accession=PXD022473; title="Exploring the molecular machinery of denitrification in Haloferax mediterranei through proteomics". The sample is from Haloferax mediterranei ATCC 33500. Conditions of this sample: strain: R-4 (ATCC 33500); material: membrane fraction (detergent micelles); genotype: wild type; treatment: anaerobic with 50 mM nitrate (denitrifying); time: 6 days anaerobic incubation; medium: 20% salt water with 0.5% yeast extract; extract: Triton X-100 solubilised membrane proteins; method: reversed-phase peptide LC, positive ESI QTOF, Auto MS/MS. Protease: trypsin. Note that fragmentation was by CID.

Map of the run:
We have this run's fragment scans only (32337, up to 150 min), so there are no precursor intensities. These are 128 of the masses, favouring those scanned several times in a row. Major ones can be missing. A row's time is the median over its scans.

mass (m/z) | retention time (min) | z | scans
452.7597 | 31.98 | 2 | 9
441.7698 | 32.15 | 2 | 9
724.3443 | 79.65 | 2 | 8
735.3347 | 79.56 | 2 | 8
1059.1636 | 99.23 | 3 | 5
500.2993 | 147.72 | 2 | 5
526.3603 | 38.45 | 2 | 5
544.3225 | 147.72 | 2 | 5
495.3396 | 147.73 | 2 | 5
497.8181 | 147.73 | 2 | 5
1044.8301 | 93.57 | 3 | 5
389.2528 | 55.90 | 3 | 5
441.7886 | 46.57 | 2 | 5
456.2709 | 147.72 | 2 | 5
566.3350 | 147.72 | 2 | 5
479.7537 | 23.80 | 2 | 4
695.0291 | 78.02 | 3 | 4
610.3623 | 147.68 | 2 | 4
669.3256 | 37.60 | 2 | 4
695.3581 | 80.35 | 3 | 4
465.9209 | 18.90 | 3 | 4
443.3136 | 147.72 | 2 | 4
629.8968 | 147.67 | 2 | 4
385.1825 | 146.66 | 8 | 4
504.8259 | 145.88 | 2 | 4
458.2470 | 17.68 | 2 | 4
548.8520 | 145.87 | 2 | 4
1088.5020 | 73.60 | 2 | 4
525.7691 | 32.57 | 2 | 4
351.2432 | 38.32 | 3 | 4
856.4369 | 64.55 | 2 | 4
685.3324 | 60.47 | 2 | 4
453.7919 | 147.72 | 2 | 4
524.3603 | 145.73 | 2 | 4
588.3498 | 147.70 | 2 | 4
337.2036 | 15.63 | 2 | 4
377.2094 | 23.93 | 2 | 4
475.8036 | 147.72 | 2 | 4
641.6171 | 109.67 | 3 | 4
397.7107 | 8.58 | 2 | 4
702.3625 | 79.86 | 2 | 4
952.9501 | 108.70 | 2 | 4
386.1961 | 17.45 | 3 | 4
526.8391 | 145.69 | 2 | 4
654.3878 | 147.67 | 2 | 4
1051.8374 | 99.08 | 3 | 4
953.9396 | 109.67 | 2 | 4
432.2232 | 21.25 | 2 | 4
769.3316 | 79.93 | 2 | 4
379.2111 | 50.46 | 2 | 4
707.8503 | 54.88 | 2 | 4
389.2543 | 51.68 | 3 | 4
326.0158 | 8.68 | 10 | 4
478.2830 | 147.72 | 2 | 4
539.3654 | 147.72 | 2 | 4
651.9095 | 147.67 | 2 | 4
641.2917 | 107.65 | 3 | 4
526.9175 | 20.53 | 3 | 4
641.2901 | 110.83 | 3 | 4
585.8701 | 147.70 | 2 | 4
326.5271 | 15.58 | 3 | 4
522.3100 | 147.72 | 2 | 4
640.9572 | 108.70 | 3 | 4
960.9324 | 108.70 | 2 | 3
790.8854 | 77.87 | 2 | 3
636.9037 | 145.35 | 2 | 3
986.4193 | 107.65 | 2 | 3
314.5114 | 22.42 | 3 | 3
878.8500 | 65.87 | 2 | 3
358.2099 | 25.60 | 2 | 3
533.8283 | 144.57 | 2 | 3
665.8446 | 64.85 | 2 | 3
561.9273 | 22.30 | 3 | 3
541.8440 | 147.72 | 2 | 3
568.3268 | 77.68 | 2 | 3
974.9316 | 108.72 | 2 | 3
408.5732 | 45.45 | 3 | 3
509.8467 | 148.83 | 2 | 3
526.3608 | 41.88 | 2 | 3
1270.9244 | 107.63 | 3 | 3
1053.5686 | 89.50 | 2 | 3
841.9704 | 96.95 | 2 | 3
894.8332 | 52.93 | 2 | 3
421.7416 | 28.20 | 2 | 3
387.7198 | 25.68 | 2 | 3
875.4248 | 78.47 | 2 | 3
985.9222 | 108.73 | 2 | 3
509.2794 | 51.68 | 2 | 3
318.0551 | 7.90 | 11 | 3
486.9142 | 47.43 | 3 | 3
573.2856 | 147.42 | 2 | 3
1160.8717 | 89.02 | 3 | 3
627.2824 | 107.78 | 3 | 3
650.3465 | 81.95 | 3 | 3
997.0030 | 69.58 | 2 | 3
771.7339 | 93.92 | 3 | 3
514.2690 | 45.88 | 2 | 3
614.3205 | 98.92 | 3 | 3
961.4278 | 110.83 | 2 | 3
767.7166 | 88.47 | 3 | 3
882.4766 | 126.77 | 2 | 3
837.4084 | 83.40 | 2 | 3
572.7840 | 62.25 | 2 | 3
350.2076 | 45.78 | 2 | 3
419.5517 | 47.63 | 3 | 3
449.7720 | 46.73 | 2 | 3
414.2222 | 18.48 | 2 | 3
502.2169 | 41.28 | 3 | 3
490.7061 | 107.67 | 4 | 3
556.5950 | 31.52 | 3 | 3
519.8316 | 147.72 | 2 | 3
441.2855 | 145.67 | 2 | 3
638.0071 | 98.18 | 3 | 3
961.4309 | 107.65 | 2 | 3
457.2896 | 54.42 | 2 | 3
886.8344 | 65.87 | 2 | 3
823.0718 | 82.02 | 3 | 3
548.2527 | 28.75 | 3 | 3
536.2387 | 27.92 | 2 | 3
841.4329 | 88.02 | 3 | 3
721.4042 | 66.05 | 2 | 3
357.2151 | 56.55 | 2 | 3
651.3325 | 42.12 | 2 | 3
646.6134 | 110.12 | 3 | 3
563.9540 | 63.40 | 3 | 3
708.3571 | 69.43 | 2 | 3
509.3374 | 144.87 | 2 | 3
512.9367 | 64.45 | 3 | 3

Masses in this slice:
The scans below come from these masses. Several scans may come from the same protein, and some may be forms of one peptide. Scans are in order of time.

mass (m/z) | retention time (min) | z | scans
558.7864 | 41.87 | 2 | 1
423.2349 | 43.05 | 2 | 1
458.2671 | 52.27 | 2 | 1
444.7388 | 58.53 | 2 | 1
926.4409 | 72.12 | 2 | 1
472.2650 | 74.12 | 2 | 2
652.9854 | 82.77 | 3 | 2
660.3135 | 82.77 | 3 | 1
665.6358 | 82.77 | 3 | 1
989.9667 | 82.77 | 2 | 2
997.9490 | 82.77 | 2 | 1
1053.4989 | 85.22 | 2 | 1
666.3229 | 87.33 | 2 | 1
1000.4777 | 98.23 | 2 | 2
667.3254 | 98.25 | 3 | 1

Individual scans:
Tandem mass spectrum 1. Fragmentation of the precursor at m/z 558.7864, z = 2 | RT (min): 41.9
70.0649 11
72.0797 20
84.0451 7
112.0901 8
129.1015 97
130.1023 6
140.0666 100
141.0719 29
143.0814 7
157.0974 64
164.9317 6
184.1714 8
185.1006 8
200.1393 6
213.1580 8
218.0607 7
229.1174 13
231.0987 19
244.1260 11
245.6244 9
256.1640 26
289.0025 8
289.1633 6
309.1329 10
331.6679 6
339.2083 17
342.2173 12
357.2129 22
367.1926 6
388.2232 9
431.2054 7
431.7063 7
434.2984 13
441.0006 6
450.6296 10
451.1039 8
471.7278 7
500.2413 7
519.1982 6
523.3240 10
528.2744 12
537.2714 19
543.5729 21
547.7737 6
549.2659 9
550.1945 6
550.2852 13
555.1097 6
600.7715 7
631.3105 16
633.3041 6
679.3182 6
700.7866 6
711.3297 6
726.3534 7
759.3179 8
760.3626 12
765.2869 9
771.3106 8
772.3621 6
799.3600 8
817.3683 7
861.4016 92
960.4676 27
Interpreted peaks:
mz,ion
388.22,y3 +NVR
631.31,y5 +NE
760.36,y6 +E
861.40,y7 +T
431.21,y7^2+
960.47,y8 +V
157.10,b1 +(carb)-L
256.16,b2 +V
357.21,b3 +T
500.24,y4-NH3
471.73,y8-H2O^2+
339.21,b3-H2O
711.33,b6-H2O
129.10,a1
231.10,internal-TE
72.08,imm(V)
84.05,imm(E-H2O)
431.71,y7^2+ isotope
Shortlist:
1. (carb)-LVTENENVR (probable)
From: HEAT repeat domain-containing protein (HFX_1018, I3R3C6)

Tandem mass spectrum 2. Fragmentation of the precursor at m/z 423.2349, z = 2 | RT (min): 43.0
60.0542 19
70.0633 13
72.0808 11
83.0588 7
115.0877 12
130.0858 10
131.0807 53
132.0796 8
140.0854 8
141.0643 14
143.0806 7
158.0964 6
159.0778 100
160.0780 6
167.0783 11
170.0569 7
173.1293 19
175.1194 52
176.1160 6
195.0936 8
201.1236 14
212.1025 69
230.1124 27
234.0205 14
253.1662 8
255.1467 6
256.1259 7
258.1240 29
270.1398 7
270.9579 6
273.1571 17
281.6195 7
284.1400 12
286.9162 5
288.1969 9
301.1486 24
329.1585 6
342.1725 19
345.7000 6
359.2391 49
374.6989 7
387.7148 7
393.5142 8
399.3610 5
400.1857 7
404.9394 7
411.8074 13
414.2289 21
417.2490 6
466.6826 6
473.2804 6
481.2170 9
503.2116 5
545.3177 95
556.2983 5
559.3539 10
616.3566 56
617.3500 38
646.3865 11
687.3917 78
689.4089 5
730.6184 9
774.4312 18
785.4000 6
Interpreted peaks:
mz,ion
175.12,y1 +R
359.24,y3 +AL
545.32,y4 +W
616.36,y5 +A
687.39,y6 +A
774.43,y7 +S
387.71,y7^2+
159.08,b2 +AS
230.11,b3 +A
301.15,b4 +A
141.06,b2-H2O
212.10,b3-H2O
131.08,a2
273.16,a4
414.23,precursor-H2O^2+
115.09,internal-AA-CO
143.08,internal-AA
258.12,internal-AW
329.16,internal-AAW
Shortlist:
1. ASAAWALR (secure)
From: HEAT repeat domain-containing protein (HFX_1018, I3R3C6)

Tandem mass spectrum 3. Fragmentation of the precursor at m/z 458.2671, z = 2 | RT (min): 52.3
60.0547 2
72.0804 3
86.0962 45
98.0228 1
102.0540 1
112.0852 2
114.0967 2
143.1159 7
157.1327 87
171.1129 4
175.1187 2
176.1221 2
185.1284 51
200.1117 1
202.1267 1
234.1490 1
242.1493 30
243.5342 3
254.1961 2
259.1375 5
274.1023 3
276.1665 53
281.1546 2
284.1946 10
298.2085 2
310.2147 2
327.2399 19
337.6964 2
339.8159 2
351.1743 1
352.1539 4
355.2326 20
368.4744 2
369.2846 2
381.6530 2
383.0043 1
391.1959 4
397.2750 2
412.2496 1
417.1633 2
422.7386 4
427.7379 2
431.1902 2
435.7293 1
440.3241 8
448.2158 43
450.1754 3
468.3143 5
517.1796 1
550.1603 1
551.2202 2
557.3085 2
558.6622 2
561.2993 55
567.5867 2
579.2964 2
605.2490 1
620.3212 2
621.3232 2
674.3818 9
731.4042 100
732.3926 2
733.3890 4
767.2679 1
Interpreted peaks:
mz,ion
175.12,y1 +R
276.17,y2 +T
391.20,y3 +D
448.22,y4 +G
561.30,y5 +L
281.15,y5^2+
674.38,y6 +L
337.70,y6^2+
731.40,y7 +G
185.13,b2 +AL
242.15,b3 +G
355.23,b4 +L
468.31,b5 +L
259.14,y2-NH3
431.19,y4-NH3
157.13,a2
327.24,a4
440.32,a5
171.11,internal-LG
274.10,internal-GDT
284.19,internal-LGL
86.10,imm(L/I)
112.09,imm(R-NH3)
Shortlist:
1. ALGLLGDTR (secure)
From: HEAT repeat domain-containing protein (HFX_1018, I3R3C6)

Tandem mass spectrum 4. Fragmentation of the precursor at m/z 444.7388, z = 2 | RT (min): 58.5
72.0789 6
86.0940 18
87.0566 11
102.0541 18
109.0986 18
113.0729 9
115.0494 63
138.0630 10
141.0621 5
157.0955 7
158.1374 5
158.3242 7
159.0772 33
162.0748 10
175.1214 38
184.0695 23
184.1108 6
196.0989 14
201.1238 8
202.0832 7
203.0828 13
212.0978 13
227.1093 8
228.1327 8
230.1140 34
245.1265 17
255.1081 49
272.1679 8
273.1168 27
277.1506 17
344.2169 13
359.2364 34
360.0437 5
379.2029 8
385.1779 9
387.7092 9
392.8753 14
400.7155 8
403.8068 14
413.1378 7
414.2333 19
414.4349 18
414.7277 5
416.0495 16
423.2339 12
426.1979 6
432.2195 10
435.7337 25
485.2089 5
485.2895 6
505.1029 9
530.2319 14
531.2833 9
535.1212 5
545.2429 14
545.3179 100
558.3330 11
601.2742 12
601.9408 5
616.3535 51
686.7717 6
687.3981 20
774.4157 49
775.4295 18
Compared with scan 2, this peptide measures about 43.01 Da heavier. Shared peaks include that scan's y1, y3, y4, y5, y6, y7 and y7^2+. Moved by the same mass: scan 2's b2 to 202.08, b3 to 273.12.
Interpreted peaks:
mz,ion
175.12,y1 +R
359.24,y3 +AL
545.32,y4 +W
616.35,y5 +A
687.40,y6 +A
774.42,y7 +S
387.71,y7^2+
115.05,b1 +(carb)-A
202.08,b2 +S
273.12,b3 +A
530.23,b5 +AW
601.27,b6 +A
379.20,y7-NH3^2+
184.07,b2-H2O
255.11,b3-H2O
87.06,a1
245.13,a3
435.73,precursor-H2O^2+
159.08,internal-SA
230.11,internal-SAA
86.09,imm(L/I)
Shortlist:
1. (carb)-ASAAWALR (probable)
From: HEAT repeat domain-containing protein (HFX_1018, I3R3C6)

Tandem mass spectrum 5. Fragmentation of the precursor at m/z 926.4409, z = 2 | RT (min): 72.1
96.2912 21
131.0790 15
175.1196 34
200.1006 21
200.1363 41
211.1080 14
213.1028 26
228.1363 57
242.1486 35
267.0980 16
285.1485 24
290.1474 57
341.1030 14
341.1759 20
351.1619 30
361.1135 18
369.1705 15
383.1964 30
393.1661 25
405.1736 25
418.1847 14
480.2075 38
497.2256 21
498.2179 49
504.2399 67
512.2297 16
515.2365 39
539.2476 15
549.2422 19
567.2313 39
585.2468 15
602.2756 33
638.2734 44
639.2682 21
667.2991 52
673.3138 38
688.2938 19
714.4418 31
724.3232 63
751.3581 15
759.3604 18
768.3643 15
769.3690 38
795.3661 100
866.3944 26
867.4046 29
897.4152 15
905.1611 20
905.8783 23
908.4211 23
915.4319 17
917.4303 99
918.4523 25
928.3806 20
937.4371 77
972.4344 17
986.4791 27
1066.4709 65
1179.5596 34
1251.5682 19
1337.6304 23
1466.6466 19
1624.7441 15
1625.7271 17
Interpreted peaks:
mz,ion
175.12,y1 +R
290.15,y2 +D
405.17,y3 +D
504.24,y4 +V
667.30,y5 +Y
724.32,y6 +G
795.37,y7 +A
866.39,y8 +A
937.44,y9 +A
1066.47,y10 +E
1179.56,y11 +L
1337.63,y13 +SA
1466.65,y14 +E
1624.74,y16 +GT
228.14,b2 +QV
515.24,b5 +GTE
602.28,b6 +S
673.31,b7 +A
915.43,b9 +LE
986.48,b10 +A
211.11,b2-NH3
369.17,b4-NH3
497.23,b5-H2O
498.22,b5-NH3
585.25,b6-NH3
769.37,b8-NH3
897.42,b9-H2O
200.14,a2
917.43,precursor-H2O^2+
200.10,internal-AAG
Shortlist:
1. QVGTESALEAAAGYVDDR (secure)
From: HEAT repeat domain-containing protein (HFX_1018, I3R3C6)

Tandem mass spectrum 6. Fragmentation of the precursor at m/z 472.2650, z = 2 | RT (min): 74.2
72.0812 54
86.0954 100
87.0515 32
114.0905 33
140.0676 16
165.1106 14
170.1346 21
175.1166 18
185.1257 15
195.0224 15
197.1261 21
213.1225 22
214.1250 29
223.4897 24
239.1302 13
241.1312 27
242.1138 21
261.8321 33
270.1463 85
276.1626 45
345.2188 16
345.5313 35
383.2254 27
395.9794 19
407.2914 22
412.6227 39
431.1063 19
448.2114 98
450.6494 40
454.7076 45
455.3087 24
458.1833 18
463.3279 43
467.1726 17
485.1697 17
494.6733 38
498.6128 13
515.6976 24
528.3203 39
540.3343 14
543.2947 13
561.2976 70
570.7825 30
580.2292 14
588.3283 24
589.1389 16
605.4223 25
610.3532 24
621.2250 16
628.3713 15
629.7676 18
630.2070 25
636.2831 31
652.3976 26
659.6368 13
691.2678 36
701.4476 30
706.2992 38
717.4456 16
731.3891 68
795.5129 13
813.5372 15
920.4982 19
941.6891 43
Compared with scan 3, the neutral mass is about 28.00 Da heavier. Shared peaks include scan 3's y1, y2, y4, y5 and y7. Moved by the same mass: scan 3's b2 to 213.12, b3 to 270.15, b4 to 383.23.
Interpreted peaks:
mz,ion
175.12,y1 +R
276.16,y2 +T
448.21,y4 +GD
561.30,y5 +L
731.39,y7 +GL
213.12,b2 +(fo)-AL
270.15,b3 +G
383.23,b4 +L
543.29,y5-H2O
185.13,a2
86.10,imm(L/I)
Shortlist:
1. (fo)-ALGLLGDTR (favoured)
From: HEAT repeat domain-containing protein (HFX_1018, I3R3C6), if the peptide is right

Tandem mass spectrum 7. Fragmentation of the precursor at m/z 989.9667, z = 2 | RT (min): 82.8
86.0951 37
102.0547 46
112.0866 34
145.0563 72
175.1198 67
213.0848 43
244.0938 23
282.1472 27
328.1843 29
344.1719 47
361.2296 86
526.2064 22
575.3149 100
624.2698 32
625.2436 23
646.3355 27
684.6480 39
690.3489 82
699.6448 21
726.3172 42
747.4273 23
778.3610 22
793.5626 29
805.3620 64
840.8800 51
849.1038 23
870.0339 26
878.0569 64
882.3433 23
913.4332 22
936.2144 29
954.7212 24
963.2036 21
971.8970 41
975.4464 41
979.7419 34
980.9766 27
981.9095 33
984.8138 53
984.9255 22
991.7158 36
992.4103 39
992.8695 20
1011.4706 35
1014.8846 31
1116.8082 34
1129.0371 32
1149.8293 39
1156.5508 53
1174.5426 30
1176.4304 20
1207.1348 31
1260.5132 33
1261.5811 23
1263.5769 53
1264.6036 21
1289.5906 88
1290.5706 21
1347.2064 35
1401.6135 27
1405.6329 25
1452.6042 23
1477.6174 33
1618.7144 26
Interpreted peaks: no assignments
Shortlist: unidentified

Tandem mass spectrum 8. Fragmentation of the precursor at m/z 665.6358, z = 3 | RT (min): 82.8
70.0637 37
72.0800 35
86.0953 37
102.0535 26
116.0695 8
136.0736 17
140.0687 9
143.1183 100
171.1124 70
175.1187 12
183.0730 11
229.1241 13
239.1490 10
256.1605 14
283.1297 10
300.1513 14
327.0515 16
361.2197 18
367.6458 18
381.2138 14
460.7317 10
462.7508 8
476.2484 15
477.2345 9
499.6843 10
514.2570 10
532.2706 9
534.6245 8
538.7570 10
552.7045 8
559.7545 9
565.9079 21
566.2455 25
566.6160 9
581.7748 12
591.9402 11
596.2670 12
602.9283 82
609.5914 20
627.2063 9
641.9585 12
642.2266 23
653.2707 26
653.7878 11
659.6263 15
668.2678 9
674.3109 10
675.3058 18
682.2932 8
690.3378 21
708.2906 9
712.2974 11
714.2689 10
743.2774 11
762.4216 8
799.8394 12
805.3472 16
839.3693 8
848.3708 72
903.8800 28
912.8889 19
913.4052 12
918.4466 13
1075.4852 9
Interpreted peaks:
mz,ion
175.12,y1 +R
361.22,y3 +SV
476.25,y4 +D
690.34,y6 +DV
581.77,y10^2+
799.84,y14^2+
848.37,y15^2+ +P
912.89,y16^2+ +E
171.11,b2 +AV
300.15,b3 +E
1075.49,b10
839.37,y15-H2O^2+
903.88,y16-H2O^2+
143.12,a2
659.63,precursor-H2O^3+
70.06,imm(P)
72.08,imm(V)
86.10,imm(L/I)
102.05,imm(E)
Shortlist:
1. AVEPLADVLEDDDVDSVR + a calcium ion in place of two protons (+37.947 Da) (site open) (probable)
From: HEAT repeat domain-containing protein (HFX_1018, I3R3C6)

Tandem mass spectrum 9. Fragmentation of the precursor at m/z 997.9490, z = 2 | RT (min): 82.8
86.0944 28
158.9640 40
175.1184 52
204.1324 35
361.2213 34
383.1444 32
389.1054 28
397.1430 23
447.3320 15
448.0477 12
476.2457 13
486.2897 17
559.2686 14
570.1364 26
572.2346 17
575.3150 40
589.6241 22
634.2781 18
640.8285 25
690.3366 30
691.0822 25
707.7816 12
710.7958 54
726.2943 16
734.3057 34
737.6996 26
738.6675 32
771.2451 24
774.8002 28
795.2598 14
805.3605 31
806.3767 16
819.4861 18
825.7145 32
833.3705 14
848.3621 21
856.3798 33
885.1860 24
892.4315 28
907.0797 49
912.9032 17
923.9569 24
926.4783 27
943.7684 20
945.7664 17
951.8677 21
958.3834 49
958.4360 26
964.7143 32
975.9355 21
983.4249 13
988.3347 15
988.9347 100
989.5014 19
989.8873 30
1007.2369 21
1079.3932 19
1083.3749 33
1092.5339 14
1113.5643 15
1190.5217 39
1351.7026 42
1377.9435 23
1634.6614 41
Interpreted peaks: no assignments
Shortlist: unidentified

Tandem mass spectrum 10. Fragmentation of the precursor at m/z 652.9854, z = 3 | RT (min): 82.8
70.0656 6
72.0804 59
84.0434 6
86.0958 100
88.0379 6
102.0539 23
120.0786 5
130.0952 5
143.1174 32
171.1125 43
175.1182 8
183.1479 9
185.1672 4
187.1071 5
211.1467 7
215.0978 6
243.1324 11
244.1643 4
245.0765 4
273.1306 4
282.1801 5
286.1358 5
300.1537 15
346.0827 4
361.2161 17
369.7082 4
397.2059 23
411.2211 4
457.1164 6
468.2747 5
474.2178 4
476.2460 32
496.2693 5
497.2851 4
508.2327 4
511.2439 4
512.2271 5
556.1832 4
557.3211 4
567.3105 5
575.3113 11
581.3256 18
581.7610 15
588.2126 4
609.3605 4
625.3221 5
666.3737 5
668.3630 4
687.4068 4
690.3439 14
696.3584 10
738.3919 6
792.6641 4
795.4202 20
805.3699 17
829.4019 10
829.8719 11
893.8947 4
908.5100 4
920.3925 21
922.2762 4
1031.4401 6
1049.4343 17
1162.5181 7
Against scan 8, this peptide measures about 37.95 Da lighter. The peaks in common include scan 8's b2, b3, y1, y3, y4, y6 and y10^2+. Moved by the same mass, divided by the ion's charge: that scan's y15^2+ to 829.40.
Interpreted peaks:
mz,ion
175.12,y1 +R
361.22,y3 +SV
476.25,y4 +D
575.31,y5 +V
690.34,y6 +D
805.37,y7 +D
920.39,y8 +D
1049.43,y9 +E
1162.52,y10 +L
581.76,y10^2+
829.40,y15^2+
171.11,b2 +AV
300.15,b3 +E
397.21,b4 +P
581.33,b6 +LA
696.36,b7 +D
795.42,b8 +V
908.51,b9 +L
1031.44,y9-H2O
143.12,a2
668.36,a7
187.11,internal-SV
243.13,internal-LE
245.08,internal-ED
282.18,internal-PLA
411.22,internal-EPLA
609.36,internal-PLADVL
70.07,imm(P)
72.08,imm(V)
84.04,imm(E-H2O)
86.10,imm(L/I)
88.04,imm(D)
102.05,imm(E)
Shortlist:
1. AVEPLADVLEDDDVDSVR (secure)
From: HEAT repeat domain-containing protein (HFX_1018, I3R3C6)

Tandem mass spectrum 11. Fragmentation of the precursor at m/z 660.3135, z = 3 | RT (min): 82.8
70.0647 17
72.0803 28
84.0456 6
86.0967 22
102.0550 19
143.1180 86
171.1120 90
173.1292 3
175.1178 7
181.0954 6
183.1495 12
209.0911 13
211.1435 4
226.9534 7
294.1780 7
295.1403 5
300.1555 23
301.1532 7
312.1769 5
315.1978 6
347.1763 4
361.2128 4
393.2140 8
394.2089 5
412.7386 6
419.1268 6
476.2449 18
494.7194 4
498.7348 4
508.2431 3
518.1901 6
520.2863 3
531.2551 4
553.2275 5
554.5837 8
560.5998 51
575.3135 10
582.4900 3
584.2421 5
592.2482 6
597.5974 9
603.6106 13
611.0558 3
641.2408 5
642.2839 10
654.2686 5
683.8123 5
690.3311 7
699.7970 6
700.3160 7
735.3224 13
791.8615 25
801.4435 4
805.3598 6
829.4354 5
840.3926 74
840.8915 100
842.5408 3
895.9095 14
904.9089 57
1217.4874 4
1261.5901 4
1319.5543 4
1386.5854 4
Relative to scan 10, this peptide measures about 21.98 Da heavier. The peaks in common include scan 10's b2, b3, y1, y3, y4, y5, y6 and y7. Shifted by that mass, divided by the ion's charge: scan 10's y15^2+ to 840.39.
Interpreted peaks:
mz,ion
175.12,y1 +R
361.21,y3 +SV
476.24,y4 +D
575.31,y5 +V
690.33,y6 +D
805.36,y7 +D
642.28,y11^2+
699.80,y12^2+ +D
735.32,y13^2+ +A
791.86,y14^2+ +L
840.39,y15^2+ +P
904.91,y16^2+ +E
603.61,y16^3+
171.11,b2 +AV
300.16,b3 +E
584.24,y10-NH3^2+
895.91,y16-H2O^2+
1386.59,b13-H2O
143.12,a2
183.15,internal-PL-CO
211.14,internal-PL
70.06,imm(P)
72.08,imm(V)
86.10,imm(L/I)
102.06,imm(E)
840.89,y15^2+ isotope
Shortlist:
1. AVEPLADVLEDDDVDSVR, carrying a sodium ion in place of a proton (+21.982 Da) at an undetermined site (probable)
From: HEAT repeat domain-containing protein (HFX_1018, I3R3C6)

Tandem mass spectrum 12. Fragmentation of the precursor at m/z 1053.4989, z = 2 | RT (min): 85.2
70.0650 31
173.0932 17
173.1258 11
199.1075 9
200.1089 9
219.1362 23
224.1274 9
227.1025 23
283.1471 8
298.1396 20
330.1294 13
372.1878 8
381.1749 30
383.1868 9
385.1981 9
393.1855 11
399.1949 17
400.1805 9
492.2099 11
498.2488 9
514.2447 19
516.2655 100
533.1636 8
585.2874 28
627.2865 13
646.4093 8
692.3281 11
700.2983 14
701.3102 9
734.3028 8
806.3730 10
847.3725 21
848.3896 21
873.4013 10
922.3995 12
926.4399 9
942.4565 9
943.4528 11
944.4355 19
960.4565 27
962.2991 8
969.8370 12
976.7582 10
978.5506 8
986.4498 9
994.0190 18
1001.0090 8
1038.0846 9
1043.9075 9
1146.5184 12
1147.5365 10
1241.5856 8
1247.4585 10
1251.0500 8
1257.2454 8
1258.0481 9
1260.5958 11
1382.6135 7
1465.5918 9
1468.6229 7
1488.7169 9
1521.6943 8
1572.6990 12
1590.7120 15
Interpreted peaks:
mz,ion
219.14,y2 +TV
516.27,y5 +PEA
1521.69,y14
330.13,b3 +EAE
514.24,b5 +LA
585.29,b6 +A
700.30,b7 +D
847.37,b8 +F
960.46,b9 +L
1146.52,b11 +GE
1590.71,b15
944.44,b18^2+ +PEA
498.25,y5-H2O
627.29,y6-H2O
943.45,y9-NH3
1241.59,y12-H2O
942.46,b9-H2O
1572.70,b15-H2O
986.45,b19-NH3^2+
173.09,a2
199.11,internal-EP-CO
227.10,internal-EP
298.14,internal-PEA
70.07,imm(P)
Shortlist:
1. EAELAADFLGEGK(carb)SEPEATV (outside chance)
From: HEAT repeat domain-containing protein (HFX_1018, I3R3C6), if the peptide is right

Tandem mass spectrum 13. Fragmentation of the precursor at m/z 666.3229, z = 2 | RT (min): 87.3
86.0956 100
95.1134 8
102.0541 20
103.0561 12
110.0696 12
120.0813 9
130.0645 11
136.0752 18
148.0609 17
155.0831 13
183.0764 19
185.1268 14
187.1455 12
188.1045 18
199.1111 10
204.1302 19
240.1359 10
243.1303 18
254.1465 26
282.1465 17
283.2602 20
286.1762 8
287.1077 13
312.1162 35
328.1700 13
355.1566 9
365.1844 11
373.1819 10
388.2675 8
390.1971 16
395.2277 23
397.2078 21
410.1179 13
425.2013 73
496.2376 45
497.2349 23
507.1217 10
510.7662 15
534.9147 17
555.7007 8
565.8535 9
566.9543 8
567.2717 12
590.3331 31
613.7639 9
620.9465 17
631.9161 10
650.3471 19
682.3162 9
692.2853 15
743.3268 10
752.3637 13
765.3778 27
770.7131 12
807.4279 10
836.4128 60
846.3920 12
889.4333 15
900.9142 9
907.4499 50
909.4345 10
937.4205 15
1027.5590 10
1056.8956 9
Interpreted peaks:
mz,ion
390.20,y4
650.35,y6 +FL
765.38,y7 +D
836.41,y8 +A
907.45,y9 +A
510.77,y10^2+ +L
183.08,b2 +E(-h2o)A
312.12,b3 +E
425.20,b4 +L
496.24,b5 +A
567.27,b6 +A
889.43,y9-H2O
155.08,a2
397.21,a4
185.13,internal-LA
86.10,imm(L/I)
102.05,imm(E)
120.08,imm(F)
Shortlist:
1. E(-h2o)AELAADFLGEGK (uncertain)
2. EAE(-h2o)LAADFLGEGK (uncertain)
Same sequence; the site is what is uncertain.
From: HEAT repeat domain-containing protein (HFX_1018, I3R3C6)

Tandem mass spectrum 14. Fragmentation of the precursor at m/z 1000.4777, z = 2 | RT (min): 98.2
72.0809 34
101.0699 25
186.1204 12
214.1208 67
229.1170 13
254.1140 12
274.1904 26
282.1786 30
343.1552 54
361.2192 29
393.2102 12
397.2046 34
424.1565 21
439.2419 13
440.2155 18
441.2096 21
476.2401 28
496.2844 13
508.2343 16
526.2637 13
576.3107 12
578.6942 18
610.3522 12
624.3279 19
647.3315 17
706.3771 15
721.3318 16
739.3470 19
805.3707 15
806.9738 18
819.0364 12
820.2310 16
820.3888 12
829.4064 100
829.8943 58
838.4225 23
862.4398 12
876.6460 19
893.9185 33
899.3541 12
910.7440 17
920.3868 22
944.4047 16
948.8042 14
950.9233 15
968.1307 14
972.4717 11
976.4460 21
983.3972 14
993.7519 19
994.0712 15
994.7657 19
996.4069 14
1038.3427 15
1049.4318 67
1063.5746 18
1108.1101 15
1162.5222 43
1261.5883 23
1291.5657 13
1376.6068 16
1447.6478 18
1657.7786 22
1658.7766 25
Against scan 10, this peptide measures about 43.01 Da heavier. The peaks in common include scan 10's y3, y4, y7, y8, y9, y10 and y15^2+. Moved by the same mass: scan 10's b2 to 214.12, b3 to 343.16, b4 to 440.22, b6 to 624.33, b8 to 838.42.
Interpreted peaks:
mz,ion
274.19,y2 +VR
361.22,y3 +S
476.24,y4 +D
805.37,y7 +DDV
920.39,y8 +D
1049.43,y9 +E
1162.52,y10 +L
1261.59,y11 +V
1376.61,y12 +D
1447.65,y13 +A
1657.78,y15 +PL
829.41,y15^2+
893.92,y16^2+ +E
214.12,b2 +(carb)-AV
343.16,b3 +E
440.22,b4 +P
624.33,b6 +LA
838.42,b8 +DV
820.39,y15-H2O^2+
186.12,a2
229.12,internal-VE
282.18,internal-PLA
397.20,internal-PLAD
72.08,imm(V)
1658.78,y15 isotope
Shortlist:
1. (carb)-AVEPLADVLEDDDVDSVR (probable)
From: HEAT repeat domain-containing protein (HFX_1018, I3R3C6)

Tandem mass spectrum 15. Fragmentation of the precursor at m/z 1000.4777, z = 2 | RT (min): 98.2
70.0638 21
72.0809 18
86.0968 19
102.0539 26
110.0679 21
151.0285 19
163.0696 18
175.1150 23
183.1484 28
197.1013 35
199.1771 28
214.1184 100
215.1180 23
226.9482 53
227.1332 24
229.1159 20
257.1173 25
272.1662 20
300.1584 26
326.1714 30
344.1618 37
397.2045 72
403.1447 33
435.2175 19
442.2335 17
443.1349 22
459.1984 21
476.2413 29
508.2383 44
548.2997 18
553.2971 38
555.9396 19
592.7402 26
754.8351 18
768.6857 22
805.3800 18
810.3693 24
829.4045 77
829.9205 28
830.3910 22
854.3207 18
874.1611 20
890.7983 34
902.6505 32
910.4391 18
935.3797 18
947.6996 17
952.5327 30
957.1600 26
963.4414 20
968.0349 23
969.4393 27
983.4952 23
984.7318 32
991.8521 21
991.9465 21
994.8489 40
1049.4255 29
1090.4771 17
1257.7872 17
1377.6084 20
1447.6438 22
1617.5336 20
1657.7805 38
Interpreted peaks:
mz,ion
476.24,y4
805.38,y7 +DDV
1049.43,y9 +ED
1447.64,y13
1657.78,y15 +PL
829.40,y15^2+
214.12,b2 +(carb)-AV
553.30,b5 +EPL
991.95,precursor-NH3^2+
326.17,internal-VEP
397.20,internal-PLAD
70.06,imm(P)
72.08,imm(V)
86.10,imm(L/I)
102.05,imm(E)
Shortlist:
1. (carb)-AVEPLADVLEDDDVDSVR (outside chance)
From: HEAT repeat domain-containing protein (HFX_1018, I3R3C6), if the peptide is right

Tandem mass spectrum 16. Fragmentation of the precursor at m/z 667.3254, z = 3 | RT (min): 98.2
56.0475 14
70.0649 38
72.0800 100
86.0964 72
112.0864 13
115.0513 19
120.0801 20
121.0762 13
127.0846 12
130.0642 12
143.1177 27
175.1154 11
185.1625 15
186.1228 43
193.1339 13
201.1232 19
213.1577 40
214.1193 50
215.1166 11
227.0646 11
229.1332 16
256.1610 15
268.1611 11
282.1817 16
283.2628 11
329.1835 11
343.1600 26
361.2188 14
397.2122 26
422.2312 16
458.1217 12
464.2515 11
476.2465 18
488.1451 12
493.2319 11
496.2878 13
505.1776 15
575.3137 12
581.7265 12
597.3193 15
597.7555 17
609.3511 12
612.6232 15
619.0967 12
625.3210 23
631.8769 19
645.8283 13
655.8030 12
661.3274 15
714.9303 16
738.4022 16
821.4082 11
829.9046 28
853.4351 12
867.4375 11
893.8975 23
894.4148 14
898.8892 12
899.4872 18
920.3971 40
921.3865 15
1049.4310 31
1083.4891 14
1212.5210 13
Interpreted peaks:
mz,ion
361.22,y3 +SVR
476.25,y4 +D
575.31,y5 +V
920.40,y8 +DDD
1049.43,y9 +E
115.05,b1 +(carb)-A
214.12,b2 +V
343.16,b3 +E
186.12,a2
661.33,precursor-H2O^3+
282.18,internal-PLA
70.06,imm(P)
72.08,imm(V)
86.10,imm(L/I)
112.09,imm(R-NH3)
Shortlist:
1. (carb)-AVEPLADVLEDDDVDSVR (uncertain)
From: HEAT repeat domain-containing protein (HFX_1018, I3R3C6), if the peptide is right

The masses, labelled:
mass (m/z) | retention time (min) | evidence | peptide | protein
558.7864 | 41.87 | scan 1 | (carb)-LVTENENVR | HEAT repeat domain-containing protein (I3R3C6)
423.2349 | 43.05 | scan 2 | ASAAWALR | HEAT repeat domain-containing protein (I3R3C6)
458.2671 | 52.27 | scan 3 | ALGLLGDTR | HEAT repeat domain-containing protein (I3R3C6)
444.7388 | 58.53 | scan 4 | (carb)-ASAAWALR | HEAT repeat domain-containing protein (I3R3C6)
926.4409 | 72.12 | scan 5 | QVGTESALEAAAGYVDDR | HEAT repeat domain-containing protein (I3R3C6)
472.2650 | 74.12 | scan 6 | (fo)-ALGLLGDTR (uncertain) | HEAT repeat domain-containing protein (I3R3C6), if the peptide is right
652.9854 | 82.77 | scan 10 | AVEPLADVLEDDDVDSVR | HEAT repeat domain-containing protein (I3R3C6)
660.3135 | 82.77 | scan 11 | AVEPLADVLEDDDVDSVR, carrying a sodium ion in place of a proton (+21.982 Da) at an undetermined site | HEAT repeat domain-containing protein (I3R3C6)
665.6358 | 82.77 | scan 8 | AVEPLADVLEDDDVDSVR with a calcium ion in place of two protons (+37.947 Da) (unlocalised) | HEAT repeat domain-containing protein (I3R3C6)
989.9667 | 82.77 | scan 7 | not assigned | -
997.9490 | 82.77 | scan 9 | not assigned | -
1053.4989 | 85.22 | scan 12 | EAELAADFLGEGK(carb)SEPEATV (only a guess) | HEAT repeat domain-containing protein (I3R3C6), if the peptide is right
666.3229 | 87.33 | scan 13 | E(-h2o)AELAADFLGEGK (site uncertain) | HEAT repeat domain-containing protein (I3R3C6)
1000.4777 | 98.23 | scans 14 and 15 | (carb)-AVEPLADVLEDDDVDSVR | HEAT repeat domain-containing protein (I3R3C6)
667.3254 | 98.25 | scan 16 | (carb)-AVEPLADVLEDDDVDSVR (only a guess) | HEAT repeat domain-containing protein (I3R3C6), if the peptide is right

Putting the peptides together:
- Scans 1, 2, 3, 4, 5, 8, 10, 11, 13 and 14: 6 peptides of HEAT repeat domain-containing protein (HFX_1018, I3R3C6). These scans cover residues 328-336, 342-394 and 401-413 of its 420 residues. Scans 6, 12, 15 and 16 may belong here too.